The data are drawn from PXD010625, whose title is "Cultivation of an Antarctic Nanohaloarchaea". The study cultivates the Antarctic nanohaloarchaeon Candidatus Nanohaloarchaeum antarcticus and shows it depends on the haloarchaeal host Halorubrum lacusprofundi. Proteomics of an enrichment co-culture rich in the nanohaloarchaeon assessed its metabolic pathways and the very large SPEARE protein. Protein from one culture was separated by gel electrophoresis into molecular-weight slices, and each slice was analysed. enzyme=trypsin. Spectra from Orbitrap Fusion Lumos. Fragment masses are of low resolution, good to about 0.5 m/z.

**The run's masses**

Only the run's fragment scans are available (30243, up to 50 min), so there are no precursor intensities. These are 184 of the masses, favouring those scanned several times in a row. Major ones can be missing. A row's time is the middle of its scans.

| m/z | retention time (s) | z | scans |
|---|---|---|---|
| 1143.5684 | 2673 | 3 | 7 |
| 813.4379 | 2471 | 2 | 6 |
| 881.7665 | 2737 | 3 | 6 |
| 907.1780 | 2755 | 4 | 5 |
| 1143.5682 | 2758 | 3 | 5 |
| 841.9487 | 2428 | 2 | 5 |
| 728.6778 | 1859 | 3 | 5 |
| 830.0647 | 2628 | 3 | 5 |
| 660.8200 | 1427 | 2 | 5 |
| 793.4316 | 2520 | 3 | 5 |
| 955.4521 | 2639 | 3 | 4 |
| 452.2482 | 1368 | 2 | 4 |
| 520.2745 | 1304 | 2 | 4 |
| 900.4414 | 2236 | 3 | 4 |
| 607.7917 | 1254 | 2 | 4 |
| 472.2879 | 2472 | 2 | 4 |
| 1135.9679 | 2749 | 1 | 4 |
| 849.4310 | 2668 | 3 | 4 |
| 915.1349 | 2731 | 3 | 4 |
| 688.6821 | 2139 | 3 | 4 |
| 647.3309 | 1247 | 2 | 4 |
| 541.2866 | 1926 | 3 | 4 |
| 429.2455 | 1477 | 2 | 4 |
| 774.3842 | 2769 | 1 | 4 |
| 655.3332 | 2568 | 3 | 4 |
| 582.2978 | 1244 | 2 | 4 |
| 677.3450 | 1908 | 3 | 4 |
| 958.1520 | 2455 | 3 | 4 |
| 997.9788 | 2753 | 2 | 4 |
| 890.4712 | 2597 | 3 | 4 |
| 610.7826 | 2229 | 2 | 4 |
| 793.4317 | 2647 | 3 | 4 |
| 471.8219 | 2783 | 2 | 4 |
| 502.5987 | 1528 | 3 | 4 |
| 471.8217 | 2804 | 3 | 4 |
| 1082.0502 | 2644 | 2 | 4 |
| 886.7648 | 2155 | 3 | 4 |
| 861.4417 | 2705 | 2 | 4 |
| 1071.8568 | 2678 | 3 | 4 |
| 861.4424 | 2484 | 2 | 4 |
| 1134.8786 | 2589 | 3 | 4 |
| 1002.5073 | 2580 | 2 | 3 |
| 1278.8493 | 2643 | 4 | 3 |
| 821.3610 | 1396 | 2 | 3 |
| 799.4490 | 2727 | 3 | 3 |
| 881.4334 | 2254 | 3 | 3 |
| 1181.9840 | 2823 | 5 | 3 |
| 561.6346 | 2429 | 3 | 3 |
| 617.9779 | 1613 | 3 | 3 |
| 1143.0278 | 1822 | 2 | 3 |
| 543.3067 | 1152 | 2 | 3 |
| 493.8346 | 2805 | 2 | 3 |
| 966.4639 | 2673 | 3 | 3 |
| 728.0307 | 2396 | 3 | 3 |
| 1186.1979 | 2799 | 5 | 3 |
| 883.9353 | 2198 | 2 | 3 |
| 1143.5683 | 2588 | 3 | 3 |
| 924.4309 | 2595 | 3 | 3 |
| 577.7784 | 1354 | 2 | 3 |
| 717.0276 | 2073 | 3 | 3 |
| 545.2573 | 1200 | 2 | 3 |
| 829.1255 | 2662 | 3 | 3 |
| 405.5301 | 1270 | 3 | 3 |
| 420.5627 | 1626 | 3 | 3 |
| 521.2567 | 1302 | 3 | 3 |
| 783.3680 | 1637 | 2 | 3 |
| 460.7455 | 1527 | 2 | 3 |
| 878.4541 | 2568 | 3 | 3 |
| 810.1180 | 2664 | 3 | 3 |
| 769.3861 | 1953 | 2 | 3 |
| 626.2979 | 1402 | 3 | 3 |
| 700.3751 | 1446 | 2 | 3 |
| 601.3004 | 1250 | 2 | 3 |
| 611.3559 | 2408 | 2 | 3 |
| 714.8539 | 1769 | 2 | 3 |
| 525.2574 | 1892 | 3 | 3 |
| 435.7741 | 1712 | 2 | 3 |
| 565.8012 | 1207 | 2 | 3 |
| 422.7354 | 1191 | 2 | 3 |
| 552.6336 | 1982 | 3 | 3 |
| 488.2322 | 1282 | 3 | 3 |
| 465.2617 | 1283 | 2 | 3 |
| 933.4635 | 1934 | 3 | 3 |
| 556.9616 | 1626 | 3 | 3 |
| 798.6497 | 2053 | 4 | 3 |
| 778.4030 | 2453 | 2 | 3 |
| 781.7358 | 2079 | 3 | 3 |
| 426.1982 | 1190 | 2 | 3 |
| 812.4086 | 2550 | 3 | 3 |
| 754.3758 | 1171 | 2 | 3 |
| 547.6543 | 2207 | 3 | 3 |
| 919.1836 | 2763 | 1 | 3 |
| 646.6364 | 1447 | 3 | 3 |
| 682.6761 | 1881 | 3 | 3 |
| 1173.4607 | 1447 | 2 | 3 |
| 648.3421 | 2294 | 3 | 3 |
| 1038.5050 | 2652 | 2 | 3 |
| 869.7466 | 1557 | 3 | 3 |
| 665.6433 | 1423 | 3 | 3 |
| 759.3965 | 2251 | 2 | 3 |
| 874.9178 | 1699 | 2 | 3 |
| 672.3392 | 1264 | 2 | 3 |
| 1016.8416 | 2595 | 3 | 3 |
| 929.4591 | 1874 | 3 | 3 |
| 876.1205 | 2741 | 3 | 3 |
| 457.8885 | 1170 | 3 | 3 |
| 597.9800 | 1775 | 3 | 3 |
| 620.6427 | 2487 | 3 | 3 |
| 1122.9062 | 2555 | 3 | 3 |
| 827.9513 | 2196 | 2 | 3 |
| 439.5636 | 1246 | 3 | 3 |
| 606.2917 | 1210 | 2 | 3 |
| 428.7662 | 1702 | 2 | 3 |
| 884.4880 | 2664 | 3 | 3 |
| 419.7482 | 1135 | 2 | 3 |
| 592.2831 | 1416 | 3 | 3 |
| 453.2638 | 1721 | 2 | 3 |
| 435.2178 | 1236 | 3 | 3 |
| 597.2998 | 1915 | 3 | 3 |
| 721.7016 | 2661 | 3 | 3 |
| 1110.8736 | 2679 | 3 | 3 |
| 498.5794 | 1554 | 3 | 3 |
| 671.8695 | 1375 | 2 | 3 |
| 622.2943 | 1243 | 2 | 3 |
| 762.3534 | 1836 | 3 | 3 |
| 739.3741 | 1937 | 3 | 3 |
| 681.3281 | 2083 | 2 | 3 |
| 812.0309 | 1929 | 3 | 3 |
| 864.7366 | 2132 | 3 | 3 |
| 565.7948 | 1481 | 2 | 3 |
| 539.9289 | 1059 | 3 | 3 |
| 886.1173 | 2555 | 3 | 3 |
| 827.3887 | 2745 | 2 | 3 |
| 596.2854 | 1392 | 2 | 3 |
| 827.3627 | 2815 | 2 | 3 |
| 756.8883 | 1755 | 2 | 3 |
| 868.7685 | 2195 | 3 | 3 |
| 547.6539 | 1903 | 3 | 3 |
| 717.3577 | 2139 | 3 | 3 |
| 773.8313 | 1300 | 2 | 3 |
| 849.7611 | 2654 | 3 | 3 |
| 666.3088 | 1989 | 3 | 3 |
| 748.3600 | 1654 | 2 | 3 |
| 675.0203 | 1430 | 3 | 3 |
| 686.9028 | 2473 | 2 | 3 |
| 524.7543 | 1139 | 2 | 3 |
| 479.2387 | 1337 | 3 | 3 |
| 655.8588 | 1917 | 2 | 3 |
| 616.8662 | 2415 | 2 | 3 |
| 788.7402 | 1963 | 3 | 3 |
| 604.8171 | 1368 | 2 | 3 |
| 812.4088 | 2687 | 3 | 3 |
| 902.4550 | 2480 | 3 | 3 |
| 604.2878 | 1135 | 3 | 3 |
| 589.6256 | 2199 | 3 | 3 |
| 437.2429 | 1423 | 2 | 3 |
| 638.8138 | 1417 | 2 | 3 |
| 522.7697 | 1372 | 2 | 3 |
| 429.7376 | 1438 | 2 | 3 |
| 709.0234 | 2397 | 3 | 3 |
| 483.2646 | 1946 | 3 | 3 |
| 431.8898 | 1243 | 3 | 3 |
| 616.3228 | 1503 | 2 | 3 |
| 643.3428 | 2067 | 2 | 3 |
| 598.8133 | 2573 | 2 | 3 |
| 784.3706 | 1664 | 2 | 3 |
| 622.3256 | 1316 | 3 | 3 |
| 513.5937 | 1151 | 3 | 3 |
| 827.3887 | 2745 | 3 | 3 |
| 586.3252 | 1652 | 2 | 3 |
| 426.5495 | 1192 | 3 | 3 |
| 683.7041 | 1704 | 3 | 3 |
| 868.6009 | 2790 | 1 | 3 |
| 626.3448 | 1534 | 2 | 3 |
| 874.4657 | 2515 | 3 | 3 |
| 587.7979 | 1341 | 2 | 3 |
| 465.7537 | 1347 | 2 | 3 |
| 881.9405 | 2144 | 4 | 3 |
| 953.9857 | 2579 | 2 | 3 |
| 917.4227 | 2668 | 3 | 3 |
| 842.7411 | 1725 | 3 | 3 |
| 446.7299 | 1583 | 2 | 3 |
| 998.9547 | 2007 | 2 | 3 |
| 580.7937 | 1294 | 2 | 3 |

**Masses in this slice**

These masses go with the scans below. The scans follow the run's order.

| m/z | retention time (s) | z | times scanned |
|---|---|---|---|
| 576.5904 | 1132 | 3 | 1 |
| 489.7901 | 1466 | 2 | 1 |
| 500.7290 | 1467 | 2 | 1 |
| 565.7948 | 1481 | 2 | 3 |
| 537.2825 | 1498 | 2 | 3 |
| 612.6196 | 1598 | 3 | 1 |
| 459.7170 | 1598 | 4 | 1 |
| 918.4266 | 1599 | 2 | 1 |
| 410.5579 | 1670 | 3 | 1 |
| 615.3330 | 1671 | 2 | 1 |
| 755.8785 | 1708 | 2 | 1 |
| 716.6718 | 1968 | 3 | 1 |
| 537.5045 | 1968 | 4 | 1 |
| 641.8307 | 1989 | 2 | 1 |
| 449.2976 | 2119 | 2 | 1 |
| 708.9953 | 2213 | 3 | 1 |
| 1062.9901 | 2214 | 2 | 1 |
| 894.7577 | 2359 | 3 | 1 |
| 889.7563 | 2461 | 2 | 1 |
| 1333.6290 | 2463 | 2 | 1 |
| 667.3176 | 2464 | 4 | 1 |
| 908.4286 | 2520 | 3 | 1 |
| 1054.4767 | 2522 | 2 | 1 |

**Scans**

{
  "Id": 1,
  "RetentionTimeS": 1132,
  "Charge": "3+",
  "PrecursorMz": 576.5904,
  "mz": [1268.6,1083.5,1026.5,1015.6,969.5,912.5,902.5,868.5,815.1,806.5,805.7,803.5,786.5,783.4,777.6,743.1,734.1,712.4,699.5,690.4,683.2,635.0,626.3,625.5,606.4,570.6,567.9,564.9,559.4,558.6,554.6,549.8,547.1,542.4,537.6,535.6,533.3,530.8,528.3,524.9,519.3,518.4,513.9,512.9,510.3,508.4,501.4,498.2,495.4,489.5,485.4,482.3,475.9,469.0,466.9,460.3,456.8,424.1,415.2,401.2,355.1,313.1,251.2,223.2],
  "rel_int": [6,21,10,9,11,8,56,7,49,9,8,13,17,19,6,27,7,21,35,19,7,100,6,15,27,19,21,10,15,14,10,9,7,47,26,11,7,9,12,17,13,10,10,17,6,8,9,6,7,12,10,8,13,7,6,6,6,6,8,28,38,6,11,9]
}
Assignments:
| m/z | ion |
|---|---|
| 401.2 | y3 +PER |
| 625.5 | y5 +SH |
| 712.4 | y6 +S |
| 783.4 | y7 +A |
| 912.5 | y8 +E |
| 456.8 | y8²⁺ |
| 969.5 | y9 +G |
| 485.4 | y9²⁺ |
| 1026.5 | y10 +G |
| 1083.5 | y11 +G |
| 542.4 | y11²⁺ |
| 606.4 | y13²⁺ +GA |
| 1268.6 | y14 +G |
| 635.0 | y14²⁺ |
| 699.5 | y15²⁺ +E |
| 466.9 | y15³⁺ |
| 743.1 | y16²⁺ +S |
| 786.5 | y17²⁺ +S |
| 524.9 | y17³⁺ |
| 815.1 | y18²⁺ +G |
| 460.3 | b5 |
| 533.3 | y11-H2O²⁺ |
| 690.4 | y15-H2O²⁺ |
| 734.1 | y16-H2O²⁺ |
| 570.6 | parent-H2O³⁺ |
| 626.3 | y5 13C |
Likeliest peptide: VGSSEGGAGGGEASSHPER, probability 0.99

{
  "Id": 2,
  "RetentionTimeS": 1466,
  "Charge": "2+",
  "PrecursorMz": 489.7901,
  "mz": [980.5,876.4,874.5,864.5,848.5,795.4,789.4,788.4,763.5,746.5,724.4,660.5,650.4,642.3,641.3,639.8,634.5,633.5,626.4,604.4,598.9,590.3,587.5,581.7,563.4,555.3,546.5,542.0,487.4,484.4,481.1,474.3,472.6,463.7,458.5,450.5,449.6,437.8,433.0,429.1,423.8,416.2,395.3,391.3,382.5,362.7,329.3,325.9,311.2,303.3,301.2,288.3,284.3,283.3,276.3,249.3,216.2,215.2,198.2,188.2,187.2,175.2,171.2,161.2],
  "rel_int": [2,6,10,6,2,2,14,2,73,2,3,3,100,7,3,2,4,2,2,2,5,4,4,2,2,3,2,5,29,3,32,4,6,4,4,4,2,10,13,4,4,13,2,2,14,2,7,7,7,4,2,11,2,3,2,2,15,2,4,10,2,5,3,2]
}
Assignments:
| m/z | ion |
|---|---|
| 175.2 | y1 +R |
| 303.3 | y2 +K |
| 416.2 | y3 +I |
| 487.4 | y4 +A |
| 650.4 | y5 +Y |
| 763.5 | y6 +L |
| 382.5 | y6²⁺ |
| 864.5 | y7 +T |
| 433.0 | y7²⁺ |
| 216.2 | b2 +NT |
| 329.3 | b3 +L |
| 563.4 | b5 +YA |
| 633.5 | y5-NH3 |
| 746.5 | y6-NH3 |
| 198.2 | b2-H2O |
| 311.2 | b3-H2O |
| 474.3 | b4-H2O |
| 188.2 | a2 |
| 301.2 | a3 |
| 481.1 | parent-H2O²⁺ |
Likeliest peptide: NTLYAIKR, probability 0.99

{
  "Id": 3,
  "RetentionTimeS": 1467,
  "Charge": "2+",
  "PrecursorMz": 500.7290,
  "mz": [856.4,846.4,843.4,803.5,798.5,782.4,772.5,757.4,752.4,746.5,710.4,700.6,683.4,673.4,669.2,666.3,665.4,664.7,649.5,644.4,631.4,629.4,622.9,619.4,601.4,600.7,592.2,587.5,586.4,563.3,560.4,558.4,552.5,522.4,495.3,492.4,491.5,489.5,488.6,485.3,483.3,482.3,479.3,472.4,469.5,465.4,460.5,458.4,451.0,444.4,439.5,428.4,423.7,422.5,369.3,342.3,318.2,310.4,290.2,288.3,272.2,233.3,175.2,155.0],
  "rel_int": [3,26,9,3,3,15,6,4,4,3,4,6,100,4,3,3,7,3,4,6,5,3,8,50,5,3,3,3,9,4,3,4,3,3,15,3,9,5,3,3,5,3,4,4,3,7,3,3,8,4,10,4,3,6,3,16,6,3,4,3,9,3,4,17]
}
Assignments: none made
Likeliest peptide: unknown

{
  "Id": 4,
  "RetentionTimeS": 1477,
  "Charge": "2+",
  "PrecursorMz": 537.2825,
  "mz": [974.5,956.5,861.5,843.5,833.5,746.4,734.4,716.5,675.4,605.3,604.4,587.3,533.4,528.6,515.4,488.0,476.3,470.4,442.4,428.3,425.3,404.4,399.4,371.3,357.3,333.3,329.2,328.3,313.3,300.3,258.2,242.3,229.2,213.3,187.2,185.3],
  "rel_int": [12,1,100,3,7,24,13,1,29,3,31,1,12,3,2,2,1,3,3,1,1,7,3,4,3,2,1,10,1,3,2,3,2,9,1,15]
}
Assignments:
| m/z | ion |
|---|---|
| 333.3 | y3 +TGR |
| 404.4 | y4 +A |
| 533.4 | y5 +E |
| 604.4 | y6 +A |
| 675.4 | y7 +A |
| 746.4 | y8 +A |
| 861.5 | y9 +D |
| 974.5 | y10 +L |
| 213.3 | b2 +VL |
| 328.3 | b3 +D |
| 399.4 | b4 +A |
| 470.4 | b5 +A |
| 258.2 | y5-H2O²⁺ |
| 843.5 | y9-H2O |
| 956.5 | y10-H2O |
| 185.3 | a2 |
| 300.3 | a3 |
| 371.3 | a4 |
| 442.4 | a5 |
| 528.6 | parent-H2O²⁺ |
| 605.3 | y6 13C |
Likeliest peptide: VLDAAAEATGR, probability 0.99

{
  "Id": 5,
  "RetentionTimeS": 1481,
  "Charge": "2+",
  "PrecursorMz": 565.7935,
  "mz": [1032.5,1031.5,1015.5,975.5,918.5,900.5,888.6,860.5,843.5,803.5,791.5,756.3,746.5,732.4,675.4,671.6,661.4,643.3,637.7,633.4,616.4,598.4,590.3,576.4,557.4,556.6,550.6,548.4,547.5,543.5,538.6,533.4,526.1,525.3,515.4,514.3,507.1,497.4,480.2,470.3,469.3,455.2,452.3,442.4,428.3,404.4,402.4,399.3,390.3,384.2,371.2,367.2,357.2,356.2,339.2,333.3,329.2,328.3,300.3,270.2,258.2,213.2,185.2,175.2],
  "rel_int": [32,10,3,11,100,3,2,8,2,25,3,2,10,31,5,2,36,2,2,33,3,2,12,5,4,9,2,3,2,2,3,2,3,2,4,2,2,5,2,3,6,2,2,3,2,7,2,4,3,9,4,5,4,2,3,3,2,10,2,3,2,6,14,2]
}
Relative to scan 4, this peptide measures about 57.02 Da heavier. Shared peaks include scan 4's b2, b3, b4, b5, y3 and y4. Moved by the same mass: scan 4's y5 to 590.3, y6 to 661.4, y7 to 732.4, y8 to 803.5, y9 to 918.5.
Assignments:
| m/z | ion |
|---|---|
| 175.2 | y1 +R |
| 333.3 | y3 +TG |
| 404.4 | y4 +A |
| 590.3 | y5 +E[Carbamidomethyl] |
| 661.4 | y6 +A |
| 732.4 | y7 +A |
| 803.5 | y8 +A |
| 918.5 | y9 +D |
| 1031.5 | y10 +L |
| 213.2 | b2 +VL |
| 328.3 | b3 +D |
| 399.3 | b4 +A |
| 470.3 | b5 +A |
| 643.3 | y6-H2O |
| 900.5 | y9-H2O |
| 452.3 | b5-H2O |
| 185.2 | a2 |
| 300.3 | a3 |
| 371.2 | a4 |
| 442.4 | a5 |
| 556.6 | parent-H2O²⁺ |
Likeliest peptide: VLDAAAE[Carbamidomethyl]ATGR, probability 0.70

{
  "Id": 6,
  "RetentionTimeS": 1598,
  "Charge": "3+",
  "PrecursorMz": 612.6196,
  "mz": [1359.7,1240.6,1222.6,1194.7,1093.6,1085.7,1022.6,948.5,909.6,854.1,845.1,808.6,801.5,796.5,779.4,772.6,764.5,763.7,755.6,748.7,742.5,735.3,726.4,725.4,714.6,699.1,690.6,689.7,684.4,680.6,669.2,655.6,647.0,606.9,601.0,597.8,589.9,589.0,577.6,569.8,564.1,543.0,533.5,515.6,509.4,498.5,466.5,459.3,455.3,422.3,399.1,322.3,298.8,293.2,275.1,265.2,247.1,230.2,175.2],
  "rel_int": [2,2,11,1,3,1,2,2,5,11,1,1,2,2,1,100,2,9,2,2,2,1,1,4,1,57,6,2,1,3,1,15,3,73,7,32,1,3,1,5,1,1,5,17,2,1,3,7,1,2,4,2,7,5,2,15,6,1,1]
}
Assignments:
| m/z | ion |
|---|---|
| 459.3 | y3 +HFR |
| 298.8 | y4²⁺ +H |
| 725.4 | y5 +E |
| 796.5 | y6 +A |
| 909.6 | y7 +L |
| 533.5 | y8²⁺ +R |
| 597.8 | y9²⁺ +E |
| 655.6 | y10²⁺ +D |
| 699.1 | y11²⁺ +S |
| 466.5 | y11³⁺ |
| 772.6 | y12²⁺ +F |
| 515.6 | y12³⁺ |
| 854.1 | y13²⁺ +Y |
| 569.8 | y13³⁺ |
| 293.2 | b2 +EY |
| 1240.6 | b10 |
| 589.0 | y9-H2O²⁺ |
| 763.7 | y12-H2O²⁺ |
| 1093.6 | b9-H2O |
| 1222.6 | b10-H2O |
| 1359.7 | b11-H2O |
| 265.2 | a2 |
| 606.9 | parent-H2O³⁺ |
| 726.4 | y5 13C |
Likeliest peptide: EYFSDERLAEHHFR, probability 0.99

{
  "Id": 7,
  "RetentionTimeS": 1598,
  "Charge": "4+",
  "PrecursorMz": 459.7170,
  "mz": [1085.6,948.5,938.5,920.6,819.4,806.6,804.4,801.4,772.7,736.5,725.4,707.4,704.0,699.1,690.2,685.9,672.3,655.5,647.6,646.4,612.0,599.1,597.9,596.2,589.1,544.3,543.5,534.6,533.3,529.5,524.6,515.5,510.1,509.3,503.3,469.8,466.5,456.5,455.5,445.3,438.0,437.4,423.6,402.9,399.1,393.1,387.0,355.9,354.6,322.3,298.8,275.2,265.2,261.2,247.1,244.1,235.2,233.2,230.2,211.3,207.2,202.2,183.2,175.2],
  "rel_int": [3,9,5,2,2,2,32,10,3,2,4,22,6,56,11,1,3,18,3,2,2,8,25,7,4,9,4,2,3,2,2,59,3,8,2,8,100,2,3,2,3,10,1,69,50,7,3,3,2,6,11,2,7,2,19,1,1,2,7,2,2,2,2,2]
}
The same neutral mass as scan 6, at another charge and at about the same time. The peaks in common include that scan's y5, y8²⁺, y9²⁺, y10²⁺, y11²⁺, y11³⁺, y12²⁺ and y12³⁺.
Assignments:
| m/z | ion |
|---|---|
| 322.3 | y2 +FR |
| 230.2 | y3²⁺ +H |
| 596.2 | y4 +H |
| 298.8 | y4²⁺ |
| 725.4 | y5 +E |
| 533.3 | y8²⁺ +RLA |
| 597.9 | y9²⁺ +E |
| 399.1 | y9³⁺ |
| 655.5 | y10²⁺ +D |
| 437.4 | y10³⁺ |
| 699.1 | y11²⁺ +S |
| 466.5 | y11³⁺ |
| 772.7 | y12²⁺ +F |
| 515.5 | y12³⁺ |
| 707.4 | y5-H2O |
| 275.2 | b2-H2O |
| 265.2 | a2 |
| 690.2 | y11-H2O²⁺ or y11-NH3²⁺ |
Likeliest peptide: EYFSDERLAEHHFR, probability 0.99

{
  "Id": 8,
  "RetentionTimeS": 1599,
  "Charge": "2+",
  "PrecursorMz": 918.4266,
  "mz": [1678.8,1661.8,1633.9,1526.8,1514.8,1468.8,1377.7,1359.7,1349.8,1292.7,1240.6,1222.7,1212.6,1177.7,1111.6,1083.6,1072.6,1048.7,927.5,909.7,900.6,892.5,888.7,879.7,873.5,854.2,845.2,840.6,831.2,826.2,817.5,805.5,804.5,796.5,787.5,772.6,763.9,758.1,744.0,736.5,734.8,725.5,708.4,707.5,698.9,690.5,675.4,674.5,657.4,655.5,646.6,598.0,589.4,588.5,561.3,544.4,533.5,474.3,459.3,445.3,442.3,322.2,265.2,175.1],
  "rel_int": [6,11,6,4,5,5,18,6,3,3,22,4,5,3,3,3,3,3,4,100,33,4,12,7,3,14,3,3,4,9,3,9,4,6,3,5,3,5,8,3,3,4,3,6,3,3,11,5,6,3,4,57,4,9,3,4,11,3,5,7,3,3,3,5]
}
The same neutral mass as scan 7, in a different charge state and at about the same time. Recurring here: scan 7's y2, y5, y8²⁺, y9²⁺, y10²⁺, y11²⁺ and y12²⁺.
Assignments:
| m/z | ion |
|---|---|
| 175.1 | y1 +R |
| 322.2 | y2 +F |
| 459.3 | y3 +H |
| 725.5 | y5 +EH |
| 796.5 | y6 +A |
| 533.5 | y8²⁺ +RL |
| 598.0 | y9²⁺ +E |
| 655.5 | y10²⁺ +D |
| 698.9 | y11²⁺ +S |
| 772.6 | y12²⁺ +F |
| 854.2 | y13²⁺ +Y |
| 927.5 | b7 |
| 1111.6 | b9 +LA |
| 1240.6 | b10 +E |
| 1377.7 | b11 +H |
| 1514.8 | b12 +H |
| 1661.8 | b13 +F |
| 442.3 | y3-NH3 |
| 707.5 | y5-H2O |
| 892.5 | y7-NH3 |
| 1048.7 | y8-NH3 |
| 1177.7 | y9-NH3 |
| 1292.7 | y10-NH3 |
| 1526.8 | y12-NH3 |
| 1222.7 | b10-H2O |
| 1359.7 | b11-H2O |
| 265.2 | a2 |
| 1083.6 | a9 |
| 1212.6 | a10 |
| 1633.9 | a13 |
| 909.7 | parent-H2O²⁺ |
Likeliest peptide: EYFSDERLAEHHFR, probability 0.99

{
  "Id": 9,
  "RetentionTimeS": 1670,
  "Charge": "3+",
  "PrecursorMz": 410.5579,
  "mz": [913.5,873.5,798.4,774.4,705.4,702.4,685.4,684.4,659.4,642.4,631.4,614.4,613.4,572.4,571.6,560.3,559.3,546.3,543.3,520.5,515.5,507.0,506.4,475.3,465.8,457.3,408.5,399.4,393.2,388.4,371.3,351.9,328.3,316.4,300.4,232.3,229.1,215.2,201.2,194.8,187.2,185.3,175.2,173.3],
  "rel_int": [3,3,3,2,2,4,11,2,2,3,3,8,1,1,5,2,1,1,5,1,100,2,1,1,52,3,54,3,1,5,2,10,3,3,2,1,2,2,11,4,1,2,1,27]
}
Assignments:
| m/z | ion |
|---|---|
| 388.4 | y3 +RGR |
| 194.8 | y3²⁺ |
| 560.3 | y5 +GD |
| 631.4 | y6 +A |
| 316.4 | y6²⁺ |
| 702.4 | y7 +A |
| 351.9 | y7²⁺ |
| 408.5 | y8²⁺ +I |
| 465.8 | y9²⁺ +D |
| 515.5 | y10²⁺ +V |
| 201.2 | b2 +SL |
| 215.2 | y2-NH3 |
| 543.3 | y5-NH3 |
| 614.4 | y6-NH3 |
| 684.4 | y7-H2O |
| 685.4 | y7-NH3 |
| 399.4 | y8-H2O²⁺ |
| 173.3 | a2 |
Likeliest peptide: SLVDIAAGDRGR, probability 0.99

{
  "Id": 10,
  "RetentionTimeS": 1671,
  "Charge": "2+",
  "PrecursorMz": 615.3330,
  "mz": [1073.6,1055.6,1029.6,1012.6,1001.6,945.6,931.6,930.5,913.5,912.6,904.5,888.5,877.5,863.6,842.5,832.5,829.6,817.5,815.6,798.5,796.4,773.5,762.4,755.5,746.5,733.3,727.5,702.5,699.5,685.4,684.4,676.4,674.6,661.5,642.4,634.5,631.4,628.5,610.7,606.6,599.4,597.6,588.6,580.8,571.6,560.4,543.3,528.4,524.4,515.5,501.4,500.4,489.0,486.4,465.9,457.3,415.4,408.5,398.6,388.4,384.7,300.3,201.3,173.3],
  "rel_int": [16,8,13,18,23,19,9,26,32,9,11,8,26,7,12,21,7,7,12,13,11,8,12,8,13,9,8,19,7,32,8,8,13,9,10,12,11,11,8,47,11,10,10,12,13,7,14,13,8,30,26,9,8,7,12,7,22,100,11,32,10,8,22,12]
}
Same neutral mass as scan 9, in a different charge state and at about the same time. The peaks in common include that scan's b2, y3, y5, y6, y7, y8²⁺, y9²⁺ and y10²⁺.
Assignments:
| m/z | ion |
|---|---|
| 388.4 | y3 +RGR |
| 560.4 | y5 +GD |
| 631.4 | y6 +A |
| 702.5 | y7 +A |
| 815.6 | y8 +I |
| 408.5 | y8²⁺ |
| 930.5 | y9 +D |
| 465.9 | y9²⁺ |
| 1029.6 | y10 +V |
| 515.5 | y10²⁺ |
| 201.3 | b2 +SL |
| 300.3 | b3 +V |
| 415.4 | b4 +D |
| 528.4 | b5 +I |
| 599.4 | b6 +A |
| 727.5 | b8 +AG |
| 842.5 | b9 +D |
| 1055.6 | b11 +RG |
| 486.4 | y4-NH3 |
| 684.4 | y7-H2O |
| 685.4 | y7-NH3 |
| 798.5 | y8-NH3 |
| 912.6 | y9-H2O |
| 173.3 | a2 |
| 500.4 | a5 |
| 699.5 | a8 |
| 606.6 | parent-H2O²⁺ |
| 931.6 | y9 13C |
Likeliest peptide: SLVDIAAGDRGR, probability 0.99

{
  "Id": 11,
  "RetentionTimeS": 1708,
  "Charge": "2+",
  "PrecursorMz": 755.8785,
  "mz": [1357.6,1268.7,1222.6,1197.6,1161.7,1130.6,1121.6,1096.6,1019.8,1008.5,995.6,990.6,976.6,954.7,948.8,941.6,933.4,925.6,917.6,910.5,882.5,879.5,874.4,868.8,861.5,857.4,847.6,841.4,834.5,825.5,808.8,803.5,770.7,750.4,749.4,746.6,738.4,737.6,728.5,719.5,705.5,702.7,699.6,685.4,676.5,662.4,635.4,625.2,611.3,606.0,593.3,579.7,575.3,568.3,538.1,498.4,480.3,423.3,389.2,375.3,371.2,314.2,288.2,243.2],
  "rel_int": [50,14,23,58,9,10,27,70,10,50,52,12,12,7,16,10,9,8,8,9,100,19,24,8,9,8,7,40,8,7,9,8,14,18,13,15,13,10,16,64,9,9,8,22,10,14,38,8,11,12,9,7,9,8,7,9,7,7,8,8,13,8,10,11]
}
Assignments:
| m/z | ion |
|---|---|
| 375.3 | y3 +ISR |
| 575.3 | y5 +AE |
| 662.4 | y6 +S |
| 719.5 | y7 +G |
| 882.5 | y8 +Y |
| 995.6 | y9 +L |
| 1096.6 | y10 +T |
| 1197.6 | y11 +T |
| 1268.7 | y12 +A |
| 243.2 | b3 +GAN |
| 314.2 | b4 +A |
| 611.3 | b7-H2O |
| 990.6 | b11-NH3 |
| 498.4 | b6-H2O or y9²⁺ |
Likeliest peptide: GANATTLYGSAEISR, probability 0.99

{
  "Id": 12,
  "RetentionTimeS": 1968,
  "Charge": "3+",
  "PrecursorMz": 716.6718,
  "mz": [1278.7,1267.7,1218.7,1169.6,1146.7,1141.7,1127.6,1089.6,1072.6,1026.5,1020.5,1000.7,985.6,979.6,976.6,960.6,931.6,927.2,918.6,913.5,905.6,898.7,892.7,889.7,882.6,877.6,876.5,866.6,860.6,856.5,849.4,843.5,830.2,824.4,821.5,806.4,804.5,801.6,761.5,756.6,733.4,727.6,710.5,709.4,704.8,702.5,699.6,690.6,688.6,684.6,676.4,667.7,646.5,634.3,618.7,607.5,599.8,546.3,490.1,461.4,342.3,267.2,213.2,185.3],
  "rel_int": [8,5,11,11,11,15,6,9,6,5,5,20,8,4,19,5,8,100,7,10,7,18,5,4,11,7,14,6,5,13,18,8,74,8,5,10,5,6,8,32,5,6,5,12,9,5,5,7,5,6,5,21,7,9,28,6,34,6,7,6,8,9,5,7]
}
Assignments:
| m/z | ion |
|---|---|
| 546.3 | y4 |
| 709.4 | y5 +Y |
| 856.5 | y6 +F |
| 985.6 | y7 +E |
| 1072.6 | y8 +S |
| 1169.6 | y9 +P |
| 756.6 | y12²⁺ +GRE |
| 830.2 | y13²⁺ +F |
| 898.7 | y14²⁺ +H |
| 599.8 | y14³⁺ |
| 927.2 | y15²⁺ +G |
| 618.7 | y15³⁺ |
| 1000.7 | y16²⁺ +F |
| 667.7 | y16³⁺ |
| 849.4 | b7 |
| 490.1 | b8²⁺ +E |
| 646.5 | b11²⁺ +PSE |
| 801.6 | b13²⁺ +FY |
| 913.5 | b15-H2O²⁺ |
| 267.2 | a2 |
Likeliest peptide: FFGHFGREPSEFYELER picked at isotope +1, probability 0.99

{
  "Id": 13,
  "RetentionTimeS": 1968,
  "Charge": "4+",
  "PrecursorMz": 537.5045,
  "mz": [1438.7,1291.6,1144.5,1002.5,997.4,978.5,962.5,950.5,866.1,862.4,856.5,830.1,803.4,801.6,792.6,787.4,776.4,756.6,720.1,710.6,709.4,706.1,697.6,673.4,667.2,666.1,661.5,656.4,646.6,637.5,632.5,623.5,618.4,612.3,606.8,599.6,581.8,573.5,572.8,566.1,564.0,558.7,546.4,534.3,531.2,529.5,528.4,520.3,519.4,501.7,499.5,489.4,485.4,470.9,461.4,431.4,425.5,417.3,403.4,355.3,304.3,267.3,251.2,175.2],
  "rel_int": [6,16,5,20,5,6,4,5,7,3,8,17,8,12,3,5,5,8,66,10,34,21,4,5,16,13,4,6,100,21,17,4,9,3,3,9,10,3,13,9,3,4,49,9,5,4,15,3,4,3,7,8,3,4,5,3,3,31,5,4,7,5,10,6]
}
Assignments:
| m/z | ion |
|---|---|
| 175.2 | y1 +R |
| 304.3 | y2 +E |
| 417.3 | y3 +L |
| 546.4 | y4 +E |
| 709.4 | y5 +Y |
| 355.3 | y5²⁺ |
| 856.5 | y6 +F |
| 756.6 | y12²⁺ |
| 830.1 | y13²⁺ +F |
| 599.6 | y14³⁺ +H |
| 489.4 | b4 |
| 978.5 | b8 |
| 581.8 | b10²⁺ +PS |
| 1291.6 | b11 +E |
| 646.6 | b11²⁺ |
| 1438.7 | b12 +F |
| 720.1 | b12²⁺ |
| 801.6 | b13²⁺ +Y |
| 866.1 | b14²⁺ +E |
| 572.8 | b10-H2O²⁺ |
| 637.5 | b11-H2O²⁺ |
| 267.3 | a2 |
| 618.4 | b5-H2O or y15³⁺ |
| 710.6 | y5 13C |
Likeliest peptide: FFGHFGREPSEFYELER, probability 0.99

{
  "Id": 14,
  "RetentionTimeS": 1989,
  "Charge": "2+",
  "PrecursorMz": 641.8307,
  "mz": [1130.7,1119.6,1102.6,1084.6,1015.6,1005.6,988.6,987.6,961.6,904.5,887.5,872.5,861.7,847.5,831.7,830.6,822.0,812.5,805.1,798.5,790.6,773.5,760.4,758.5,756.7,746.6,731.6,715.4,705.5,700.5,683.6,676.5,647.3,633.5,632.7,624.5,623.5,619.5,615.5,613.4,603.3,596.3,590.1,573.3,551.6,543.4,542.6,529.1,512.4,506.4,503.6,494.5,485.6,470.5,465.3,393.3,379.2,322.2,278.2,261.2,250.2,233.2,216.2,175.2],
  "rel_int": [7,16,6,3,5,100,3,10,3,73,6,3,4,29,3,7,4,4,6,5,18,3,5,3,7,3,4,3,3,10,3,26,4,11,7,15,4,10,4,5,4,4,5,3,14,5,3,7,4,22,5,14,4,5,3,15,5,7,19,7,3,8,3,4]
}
Assignments:
| m/z | ion |
|---|---|
| 175.2 | y1 +R |
| 322.2 | y2 +F |
| 393.3 | y3 +A |
| 506.4 | y4 +L |
| 619.5 | y5 +L |
| 676.5 | y6 +G |
| 790.6 | y7 +N |
| 847.5 | y8 +G |
| 904.5 | y9 +G |
| 1005.6 | y10 +T |
| 1119.6 | y11 +N |
| 278.2 | b2 +YN |
| 379.2 | b3 +T |
| 961.6 | b10 |
| 773.5 | y7-NH3 |
| 830.6 | y8-NH3 |
| 887.5 | y9-NH3 |
| 987.6 | y10-H2O |
| 494.5 | y10-H2O²⁺ |
| 1102.6 | y11-NH3 |
| 551.6 | y11-H2O²⁺ |
| 261.2 | b2-NH3 |
| 647.3 | b7-NH3 |
| 760.4 | b8-NH3 |
| 872.5 | b9-H2O |
| 250.2 | a2 |
| 465.3 | a5 |
| 831.7 | y8-NH3 13C |
Likeliest peptide: YNTGGNGLLAFR, probability 0.99

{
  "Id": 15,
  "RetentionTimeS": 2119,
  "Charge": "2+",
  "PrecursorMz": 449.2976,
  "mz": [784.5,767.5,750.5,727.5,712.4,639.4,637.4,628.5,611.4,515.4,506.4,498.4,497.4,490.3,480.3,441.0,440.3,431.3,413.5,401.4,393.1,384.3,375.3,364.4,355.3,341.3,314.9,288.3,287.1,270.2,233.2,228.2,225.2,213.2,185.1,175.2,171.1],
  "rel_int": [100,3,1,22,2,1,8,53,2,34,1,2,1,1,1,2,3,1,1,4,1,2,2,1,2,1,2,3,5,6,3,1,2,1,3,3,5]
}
Assignments:
| m/z | ion |
|---|---|
| 175.2 | y1 +R |
| 288.3 | y2 +L |
| 401.4 | y3 +I |
| 515.4 | y4 +N |
| 628.5 | y5 +I |
| 727.5 | y6 +V |
| 784.5 | y7 +G |
| 171.1 | b2 +IG |
| 384.3 | y3-NH3 |
| 498.4 | y4-NH3 |
| 767.5 | y7-NH3 |
| 440.3 | parent-H2O²⁺ |
Likeliest peptide: IGVINILR, probability 0.99

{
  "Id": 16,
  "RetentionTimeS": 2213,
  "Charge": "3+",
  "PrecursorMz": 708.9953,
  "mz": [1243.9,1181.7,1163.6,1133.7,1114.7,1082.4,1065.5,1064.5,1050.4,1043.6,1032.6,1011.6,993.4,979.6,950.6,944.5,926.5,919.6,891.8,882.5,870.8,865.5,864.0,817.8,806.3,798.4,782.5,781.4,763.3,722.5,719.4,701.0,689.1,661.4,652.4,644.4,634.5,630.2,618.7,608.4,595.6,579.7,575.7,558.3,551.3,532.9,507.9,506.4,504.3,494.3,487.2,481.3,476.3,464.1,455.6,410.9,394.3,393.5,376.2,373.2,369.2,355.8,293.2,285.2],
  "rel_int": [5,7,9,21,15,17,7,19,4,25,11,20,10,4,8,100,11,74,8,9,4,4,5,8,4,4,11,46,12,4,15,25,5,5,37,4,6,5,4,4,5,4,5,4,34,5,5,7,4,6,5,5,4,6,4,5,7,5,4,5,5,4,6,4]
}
Assignments:
| m/z | ion |
|---|---|
| 494.3 | y4 |
| 551.3 | y5 +G |
| 652.4 | y6 +T |
| 781.4 | y7 +E |
| 944.5 | y8 +Y |
| 1043.6 | y9 +V |
| 1114.7 | y10 +A |
| 373.2 | b3 +QML |
| 504.3 | b4 +M |
| 719.4 | b7 +ASG |
| 882.5 | b8 +Y |
| 1011.6 | b9 +E |
| 506.4 | b9²⁺ |
| 1082.4 | b10 +A |
| 1181.7 | b11 +V |
| 926.5 | y8-H2O |
| 644.4 | b6-H2O |
| 865.5 | b8-NH3 |
| 993.4 | b9-H2O |
| 1064.5 | b10-H2O |
| 1163.6 | b11-H2O |
| 782.5 | y7 13C |
Likeliest peptide: QMLMASGYEAVYETGTAFR, probability 0.99

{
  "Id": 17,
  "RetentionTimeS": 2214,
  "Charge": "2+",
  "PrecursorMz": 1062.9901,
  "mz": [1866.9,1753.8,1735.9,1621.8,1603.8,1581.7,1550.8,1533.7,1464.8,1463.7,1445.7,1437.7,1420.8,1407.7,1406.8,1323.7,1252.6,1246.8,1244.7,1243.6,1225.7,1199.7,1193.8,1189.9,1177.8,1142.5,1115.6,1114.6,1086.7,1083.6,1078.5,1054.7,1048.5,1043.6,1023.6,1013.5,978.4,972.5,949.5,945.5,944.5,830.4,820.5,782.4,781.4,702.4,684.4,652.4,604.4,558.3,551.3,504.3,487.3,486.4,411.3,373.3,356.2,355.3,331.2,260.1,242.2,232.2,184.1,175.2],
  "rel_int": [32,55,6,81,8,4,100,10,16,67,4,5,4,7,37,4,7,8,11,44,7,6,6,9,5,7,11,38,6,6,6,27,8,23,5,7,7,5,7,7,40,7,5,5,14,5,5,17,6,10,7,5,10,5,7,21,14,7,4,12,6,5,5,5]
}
The same neutral mass as scan 16, in a different charge state and at about the same time. Shared peaks include scan 16's b3, b4, y5, y6, y7, y8, y9 and y10.
Assignments:
| m/z | ion |
|---|---|
| 175.2 | y1 +R |
| 551.3 | y5 |
| 652.4 | y6 +T |
| 781.4 | y7 +E |
| 944.5 | y8 +Y |
| 1043.6 | y9 +V |
| 1114.6 | y10 +A |
| 1243.6 | y11 +E |
| 1406.8 | y12 +Y |
| 1463.7 | y13 +G |
| 1550.8 | y14 +S |
| 1621.8 | y15 +A |
| 260.1 | b2 +QM |
| 373.3 | b3 +L |
| 504.3 | b4 +M |
| 1225.7 | y11-H2O |
| 1533.7 | y14-NH3 |
| 1735.9 | y16-NH3 |
| 242.2 | b2-H2O |
| 355.3 | b3-H2O |
| 356.2 | b3-NH3 |
| 486.4 | b4-H2O |
| 487.3 | b4-NH3 |
| 558.3 | b5-NH3 |
| 702.4 | b7-NH3 |
| 232.2 | a2 |
| 782.4 | y7 13C |
| 945.5 | y8 13C |
| 1115.6 | y10 13C |
| 1244.7 | y11 13C |
| 1407.7 | y12 13C |
| 1464.8 | y13 13C |
Likeliest peptide: QMLMASGYEAVYETGTAFR, probability 0.99

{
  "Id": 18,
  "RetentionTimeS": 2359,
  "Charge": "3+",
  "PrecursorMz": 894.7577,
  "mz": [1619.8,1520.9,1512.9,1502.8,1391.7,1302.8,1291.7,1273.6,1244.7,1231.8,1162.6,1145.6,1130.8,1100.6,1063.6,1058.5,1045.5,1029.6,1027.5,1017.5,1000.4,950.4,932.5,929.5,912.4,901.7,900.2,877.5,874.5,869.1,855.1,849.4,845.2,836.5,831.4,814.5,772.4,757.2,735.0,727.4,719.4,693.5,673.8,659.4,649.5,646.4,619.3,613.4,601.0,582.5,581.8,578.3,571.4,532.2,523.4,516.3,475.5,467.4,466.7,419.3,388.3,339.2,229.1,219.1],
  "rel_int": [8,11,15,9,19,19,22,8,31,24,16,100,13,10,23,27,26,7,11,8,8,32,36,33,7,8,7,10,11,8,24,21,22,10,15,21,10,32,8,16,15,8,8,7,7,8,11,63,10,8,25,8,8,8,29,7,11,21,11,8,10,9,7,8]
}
Assignments:
| m/z | ion |
|---|---|
| 388.3 | y3 +LQK |
| 516.3 | y4 +Q |
| 613.4 | y5 +P |
| 727.4 | y6 +N |
| 814.5 | y7 +S |
| 929.5 | y8 +D |
| 1058.5 | y9 +E |
| 1145.6 | y10 +S |
| 1244.7 | y11 +V |
| 1391.7 | y12 +F |
| 1520.9 | y13 +E |
| 1619.8 | y14 +V |
| 219.1 | b2 +M[Oxidation]A |
| 419.3 | b4 +AE |
| 619.3 | b6 +EA |
| 849.4 | b8 +TE |
| 950.4 | b9 +T |
| 1063.6 | b10 +L |
| 1162.6 | b11 +V |
| 581.8 | b11²⁺ |
| 1291.7 | b12 +E |
| 646.4 | b12²⁺ |
| 877.5 | b16²⁺ |
| 912.4 | y8-NH3 |
| 831.4 | b8-H2O |
| 932.5 | b9-H2O |
| 1045.5 | b10-H2O |
| 1273.6 | b12-H2O |
Likeliest peptide: M[Oxidation]AAEEATETLVEFVSEDSNPQLQK, probability 0.90

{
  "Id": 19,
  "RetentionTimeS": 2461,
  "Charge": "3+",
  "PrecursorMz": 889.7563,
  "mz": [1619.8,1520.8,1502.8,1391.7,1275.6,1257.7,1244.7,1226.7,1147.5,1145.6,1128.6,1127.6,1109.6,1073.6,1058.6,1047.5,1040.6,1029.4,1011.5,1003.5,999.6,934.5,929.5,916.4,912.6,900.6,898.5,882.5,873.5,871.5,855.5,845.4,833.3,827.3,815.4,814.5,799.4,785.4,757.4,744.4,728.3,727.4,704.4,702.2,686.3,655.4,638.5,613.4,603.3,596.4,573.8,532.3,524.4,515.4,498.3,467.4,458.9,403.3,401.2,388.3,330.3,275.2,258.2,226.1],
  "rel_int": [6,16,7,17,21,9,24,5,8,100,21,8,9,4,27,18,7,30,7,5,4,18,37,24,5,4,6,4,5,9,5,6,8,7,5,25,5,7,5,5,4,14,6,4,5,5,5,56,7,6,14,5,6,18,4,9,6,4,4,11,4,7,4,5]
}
Assignments:
| m/z | ion |
|---|---|
| 275.2 | y2 +QK |
| 388.3 | y3 +L |
| 613.4 | y5 +PQ |
| 727.4 | y6 +N |
| 814.5 | y7 +S |
| 929.5 | y8 +D |
| 1058.6 | y9 +E |
| 1145.6 | y10 +S |
| 1244.7 | y11 +V |
| 1391.7 | y12 +F |
| 1520.8 | y13 +E |
| 1619.8 | y14 +V |
| 403.3 | b4 |
| 532.3 | b5 +E |
| 603.3 | b6 +A |
| 704.4 | b7 +T |
| 833.3 | b8 +E |
| 934.5 | b9 +T |
| 1047.5 | b10 +L |
| 1275.6 | b12 +VE |
| 638.5 | b12²⁺ |
| 258.2 | y2-NH3 |
| 498.3 | y4-H2O |
| 596.4 | y5-NH3 |
| 1040.6 | y9-H2O |
| 1127.6 | y10-H2O |
| 1226.7 | y11-H2O |
| 1502.8 | y13-H2O |
| 686.3 | b7-H2O |
| 916.4 | b9-H2O |
| 1029.4 | b10-H2O |
| 1257.7 | b12-H2O |
| 1128.6 | b11-H2O or y10-NH3 |
| 728.3 | y6 13C |
Likeliest peptide: MAAEEATETLVEFVSEDSNPQLQK picked at isotope +1, probability 0.99

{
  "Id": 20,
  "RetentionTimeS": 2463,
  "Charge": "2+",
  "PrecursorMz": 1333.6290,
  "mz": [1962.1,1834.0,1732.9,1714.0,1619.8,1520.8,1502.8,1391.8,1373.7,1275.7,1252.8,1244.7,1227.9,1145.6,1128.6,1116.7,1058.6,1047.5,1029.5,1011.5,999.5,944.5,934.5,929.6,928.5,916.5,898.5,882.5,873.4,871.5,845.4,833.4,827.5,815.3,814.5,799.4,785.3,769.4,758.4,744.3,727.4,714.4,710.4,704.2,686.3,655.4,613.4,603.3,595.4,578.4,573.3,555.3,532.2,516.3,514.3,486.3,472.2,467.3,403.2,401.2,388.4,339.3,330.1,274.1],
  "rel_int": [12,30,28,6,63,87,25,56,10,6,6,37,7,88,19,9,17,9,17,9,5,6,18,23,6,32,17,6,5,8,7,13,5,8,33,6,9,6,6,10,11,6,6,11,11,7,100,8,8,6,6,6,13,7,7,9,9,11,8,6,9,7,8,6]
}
Compared with scan 18, this peptide measures about 16.01 Da lighter. The peaks in common include that scan's y7, y8, y9, y10, y11, y12, y13 and y14. Moved by the same mass: that scan's b4 to 403.2, b6 to 603.3, b8 to 833.4, b9 to 934.5, b10 to 1047.5.
Assignments:
| m/z | ion |
|---|---|
| 388.4 | y3 +LQK |
| 516.3 | y4 +Q |
| 613.4 | y5 +P |
| 727.4 | y6 +N |
| 814.5 | y7 +S |
| 929.6 | y8 +D |
| 1058.6 | y9 +E |
| 1145.6 | y10 +S |
| 1244.7 | y11 +V |
| 1391.8 | y12 +F |
| 1520.8 | y13 +E |
| 1619.8 | y14 +V |
| 1732.9 | y15 +L |
| 1834.0 | y16 +T |
| 274.1 | b3 +MAA |
| 403.2 | b4 +E |
| 532.2 | b5 +E |
| 603.3 | b6 +A |
| 704.2 | b7 +T |
| 833.4 | b8 +E |
| 934.5 | b9 +T |
| 1047.5 | b10 +L |
| 1275.7 | b12 +VE |
| 595.4 | y5-H2O |
| 710.4 | y6-NH3 |
| 1373.7 | y12-H2O |
| 1502.8 | y13-H2O |
| 514.3 | b5-H2O |
| 686.3 | b7-H2O |
| 916.5 | b9-H2O |
| 1029.5 | b10-H2O |
| 1128.6 | b11-H2O or y10-NH3 |
Likeliest peptide: MAAEEATETLVEFVSEDSNPQLQK, probability 0.99

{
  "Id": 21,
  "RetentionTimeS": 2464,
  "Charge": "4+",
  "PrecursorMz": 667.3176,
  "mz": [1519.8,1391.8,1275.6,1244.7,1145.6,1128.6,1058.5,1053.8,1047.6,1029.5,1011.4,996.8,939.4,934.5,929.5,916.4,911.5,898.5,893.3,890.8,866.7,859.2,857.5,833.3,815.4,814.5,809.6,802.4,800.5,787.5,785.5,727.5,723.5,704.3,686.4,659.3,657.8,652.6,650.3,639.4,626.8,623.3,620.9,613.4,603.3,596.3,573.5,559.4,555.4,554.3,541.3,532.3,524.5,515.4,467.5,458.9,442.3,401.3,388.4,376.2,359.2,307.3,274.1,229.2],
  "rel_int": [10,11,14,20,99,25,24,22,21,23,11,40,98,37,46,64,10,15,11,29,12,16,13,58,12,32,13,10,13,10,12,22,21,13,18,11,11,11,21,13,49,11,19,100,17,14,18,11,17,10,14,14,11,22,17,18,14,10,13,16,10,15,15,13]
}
The same neutral mass as scan 20, in a different charge state and at about the same time. Shared peaks include that scan's y5, y6, y7, y8, y9, y10, y11 and y12.
Assignments:
| m/z | ion |
|---|---|
| 388.4 | y3 +LQK |
| 613.4 | y5 +PQ |
| 307.3 | y5²⁺ |
| 727.5 | y6 +N |
| 814.5 | y7 +S |
| 929.5 | y8 +D |
| 1058.5 | y9 +E |
| 1145.6 | y10 +S |
| 573.5 | y10²⁺ |
| 1244.7 | y11 +V |
| 1391.8 | y12 +F |
| 274.1 | b3 +MAA |
| 532.3 | b5 +EE |
| 603.3 | b6 +A |
| 704.3 | b7 +T |
| 833.3 | b8 +E |
| 934.5 | b9 +T |
| 1047.6 | b10 +L |
| 524.5 | b10²⁺ |
| 1275.6 | b12 +VE |
| 596.3 | y5-NH3 |
| 911.5 | y8-H2O |
| 686.4 | b7-H2O |
| 916.4 | b9-H2O |
| 1029.5 | b10-H2O |
| 1128.6 | b11-H2O or y10-NH3 |
| 815.4 | y7 13C |
Likeliest peptide: MAAEEATETLVEFVSEDSNPQLQK, probability 0.99

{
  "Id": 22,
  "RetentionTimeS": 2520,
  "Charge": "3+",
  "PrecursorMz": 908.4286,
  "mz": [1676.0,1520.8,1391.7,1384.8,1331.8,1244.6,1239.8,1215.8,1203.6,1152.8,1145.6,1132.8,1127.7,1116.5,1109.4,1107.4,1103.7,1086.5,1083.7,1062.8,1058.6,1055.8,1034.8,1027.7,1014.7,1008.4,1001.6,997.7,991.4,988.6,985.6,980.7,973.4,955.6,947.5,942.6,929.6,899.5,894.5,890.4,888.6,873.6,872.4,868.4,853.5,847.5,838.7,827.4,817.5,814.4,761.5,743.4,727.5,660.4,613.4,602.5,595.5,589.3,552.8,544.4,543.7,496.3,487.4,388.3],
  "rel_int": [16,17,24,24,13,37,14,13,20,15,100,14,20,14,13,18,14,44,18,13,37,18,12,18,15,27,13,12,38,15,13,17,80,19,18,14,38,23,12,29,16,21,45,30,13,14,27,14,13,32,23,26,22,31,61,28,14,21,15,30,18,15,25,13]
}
Compared with scan 20, the neutral mass is about 57.02 Da heavier. Recurring here: scan 20's y6, y7, y8, y9, y10, y11, y12 and y13. Shifted by that mass: scan 20's b5 to 589.3, b6 to 660.4, b8 to 890.4, b9 to 991.4.
Assignments:
| m/z | ion |
|---|---|
| 388.3 | y3 +LQK |
| 613.4 | y5 +PQ |
| 727.5 | y6 +N |
| 814.4 | y7 +S |
| 929.6 | y8 +D |
| 1058.6 | y9 +E |
| 1145.6 | y10 +S |
| 1244.6 | y11 +V |
| 1391.7 | y12 +F |
| 1520.8 | y13 +E |
| 1132.8 | y20²⁺ |
| 589.3 | b5 |
| 660.4 | b6 +A |
| 890.4 | b8 +TE |
| 991.4 | b9 +T |
| 1203.6 | b11 +LV |
| 602.5 | b11²⁺ |
| 955.6 | b17²⁺ |
| 595.5 | y5-H2O |
| 1127.7 | y10-H2O |
| 743.4 | b7-H2O |
| 872.4 | b8-H2O |
| 1086.5 | b10-H2O |
| 973.4 | b9-H2O or y17-H2O²⁺ |
Likeliest peptide: [Carbamidomethyl]-MAAEEATETLVEFVSEDSNPQLQK, probability 0.50; M[Carbamidomethyl]AAEEATETLVEFVSEDSNPQLQK, probability 0.10; MAAE[Carbamidomethyl]EATETLVEFVSEDSNPQLQK, probability 0.05
The doubt is over which residue is modified.

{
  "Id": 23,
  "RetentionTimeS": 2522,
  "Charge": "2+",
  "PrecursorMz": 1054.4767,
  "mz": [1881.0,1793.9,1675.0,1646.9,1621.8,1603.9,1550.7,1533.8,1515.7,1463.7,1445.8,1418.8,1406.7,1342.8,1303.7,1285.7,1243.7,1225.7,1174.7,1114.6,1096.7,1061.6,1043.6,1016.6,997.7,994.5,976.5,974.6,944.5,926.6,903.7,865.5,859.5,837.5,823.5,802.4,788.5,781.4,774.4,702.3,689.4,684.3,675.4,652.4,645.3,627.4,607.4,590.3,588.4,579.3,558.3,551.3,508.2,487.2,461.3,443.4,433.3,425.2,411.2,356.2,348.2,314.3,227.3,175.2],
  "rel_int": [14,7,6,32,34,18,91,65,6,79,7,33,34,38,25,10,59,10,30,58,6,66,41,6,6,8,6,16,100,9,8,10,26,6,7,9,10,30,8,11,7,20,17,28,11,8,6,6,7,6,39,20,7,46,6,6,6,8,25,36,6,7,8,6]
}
Compared with scan 16, this peptide measures about 17.03 Da lighter. Shared peaks include scan 16's y5, y6, y7, y8, y9 and y10. Shifted by that mass: scan 16's b3 to 356.2, b4 to 487.2, b7 to 702.3, b8 to 865.5, b9 to 994.5.
Assignments:
| m/z | ion |
|---|---|
| 175.2 | y1 +R |
| 551.3 | y5 |
| 652.4 | y6 +T |
| 781.4 | y7 +E |
| 944.5 | y8 +Y |
| 1043.6 | y9 +V |
| 1114.6 | y10 +A |
| 1243.7 | y11 +E |
| 1406.7 | y12 +Y |
| 1463.7 | y13 +G |
| 1550.7 | y14 +S |
| 1621.8 | y15 +A |
| 356.2 | b3 +[Gln->pyro-Glu]-QML |
| 487.2 | b4 +M |
| 558.3 | b5 +A |
| 645.3 | b6 +S |
| 702.3 | b7 +G |
| 865.5 | b8 +Y |
| 994.5 | b9 +E |
| 926.6 | y8-H2O |
| 1096.7 | y10-H2O |
| 1445.8 | y13-H2O |
| 1533.8 | y14-NH3 |
| 802.4 | y15-H2O²⁺ |
| 627.4 | b6-H2O |
| 684.3 | b7-H2O |
| 976.5 | b9-H2O |
| 837.5 | a8 |
Likeliest peptide: [Gln->pyro-Glu]-QMLMASGYEAVYETGTAFR, probability 0.99

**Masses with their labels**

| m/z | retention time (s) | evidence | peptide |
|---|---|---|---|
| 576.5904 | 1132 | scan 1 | VGSSEGGAGGGEASSHPER |
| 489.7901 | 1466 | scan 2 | NTLYAIKR |
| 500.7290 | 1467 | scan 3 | unknown |
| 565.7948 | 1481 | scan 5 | VLDAAAE[Carbamidomethyl]ATGR (uncertain) |
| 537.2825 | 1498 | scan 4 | VLDAAAEATGR |
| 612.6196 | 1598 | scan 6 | EYFSDERLAEHHFR |
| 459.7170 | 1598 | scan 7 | EYFSDERLAEHHFR |
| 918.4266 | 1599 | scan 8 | EYFSDERLAEHHFR |
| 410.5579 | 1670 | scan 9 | SLVDIAAGDRGR |
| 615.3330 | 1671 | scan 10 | SLVDIAAGDRGR |
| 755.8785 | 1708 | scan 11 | GANATTLYGSAEISR |
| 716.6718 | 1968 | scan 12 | FFGHFGREPSEFYELER picked at isotope +1 |
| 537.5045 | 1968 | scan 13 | FFGHFGREPSEFYELER |
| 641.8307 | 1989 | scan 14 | YNTGGNGLLAFR |
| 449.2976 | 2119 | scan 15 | IGVINILR |
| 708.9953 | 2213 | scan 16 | QMLMASGYEAVYETGTAFR |
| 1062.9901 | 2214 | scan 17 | QMLMASGYEAVYETGTAFR |
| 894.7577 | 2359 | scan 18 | M[Oxidation]AAEEATETLVEFVSEDSNPQLQK |
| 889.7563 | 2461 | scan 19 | MAAEEATETLVEFVSEDSNPQLQK picked at isotope +1 |
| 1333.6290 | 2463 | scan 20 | MAAEEATETLVEFVSEDSNPQLQK |
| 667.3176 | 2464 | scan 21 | MAAEEATETLVEFVSEDSNPQLQK |
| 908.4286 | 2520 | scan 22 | [Carbamidomethyl]-MAAEEATETLVEFVSEDSNPQLQK (uncertain) |
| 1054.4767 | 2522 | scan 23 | [Gln->pyro-Glu]-QMLMASGYEAVYETGTAFR |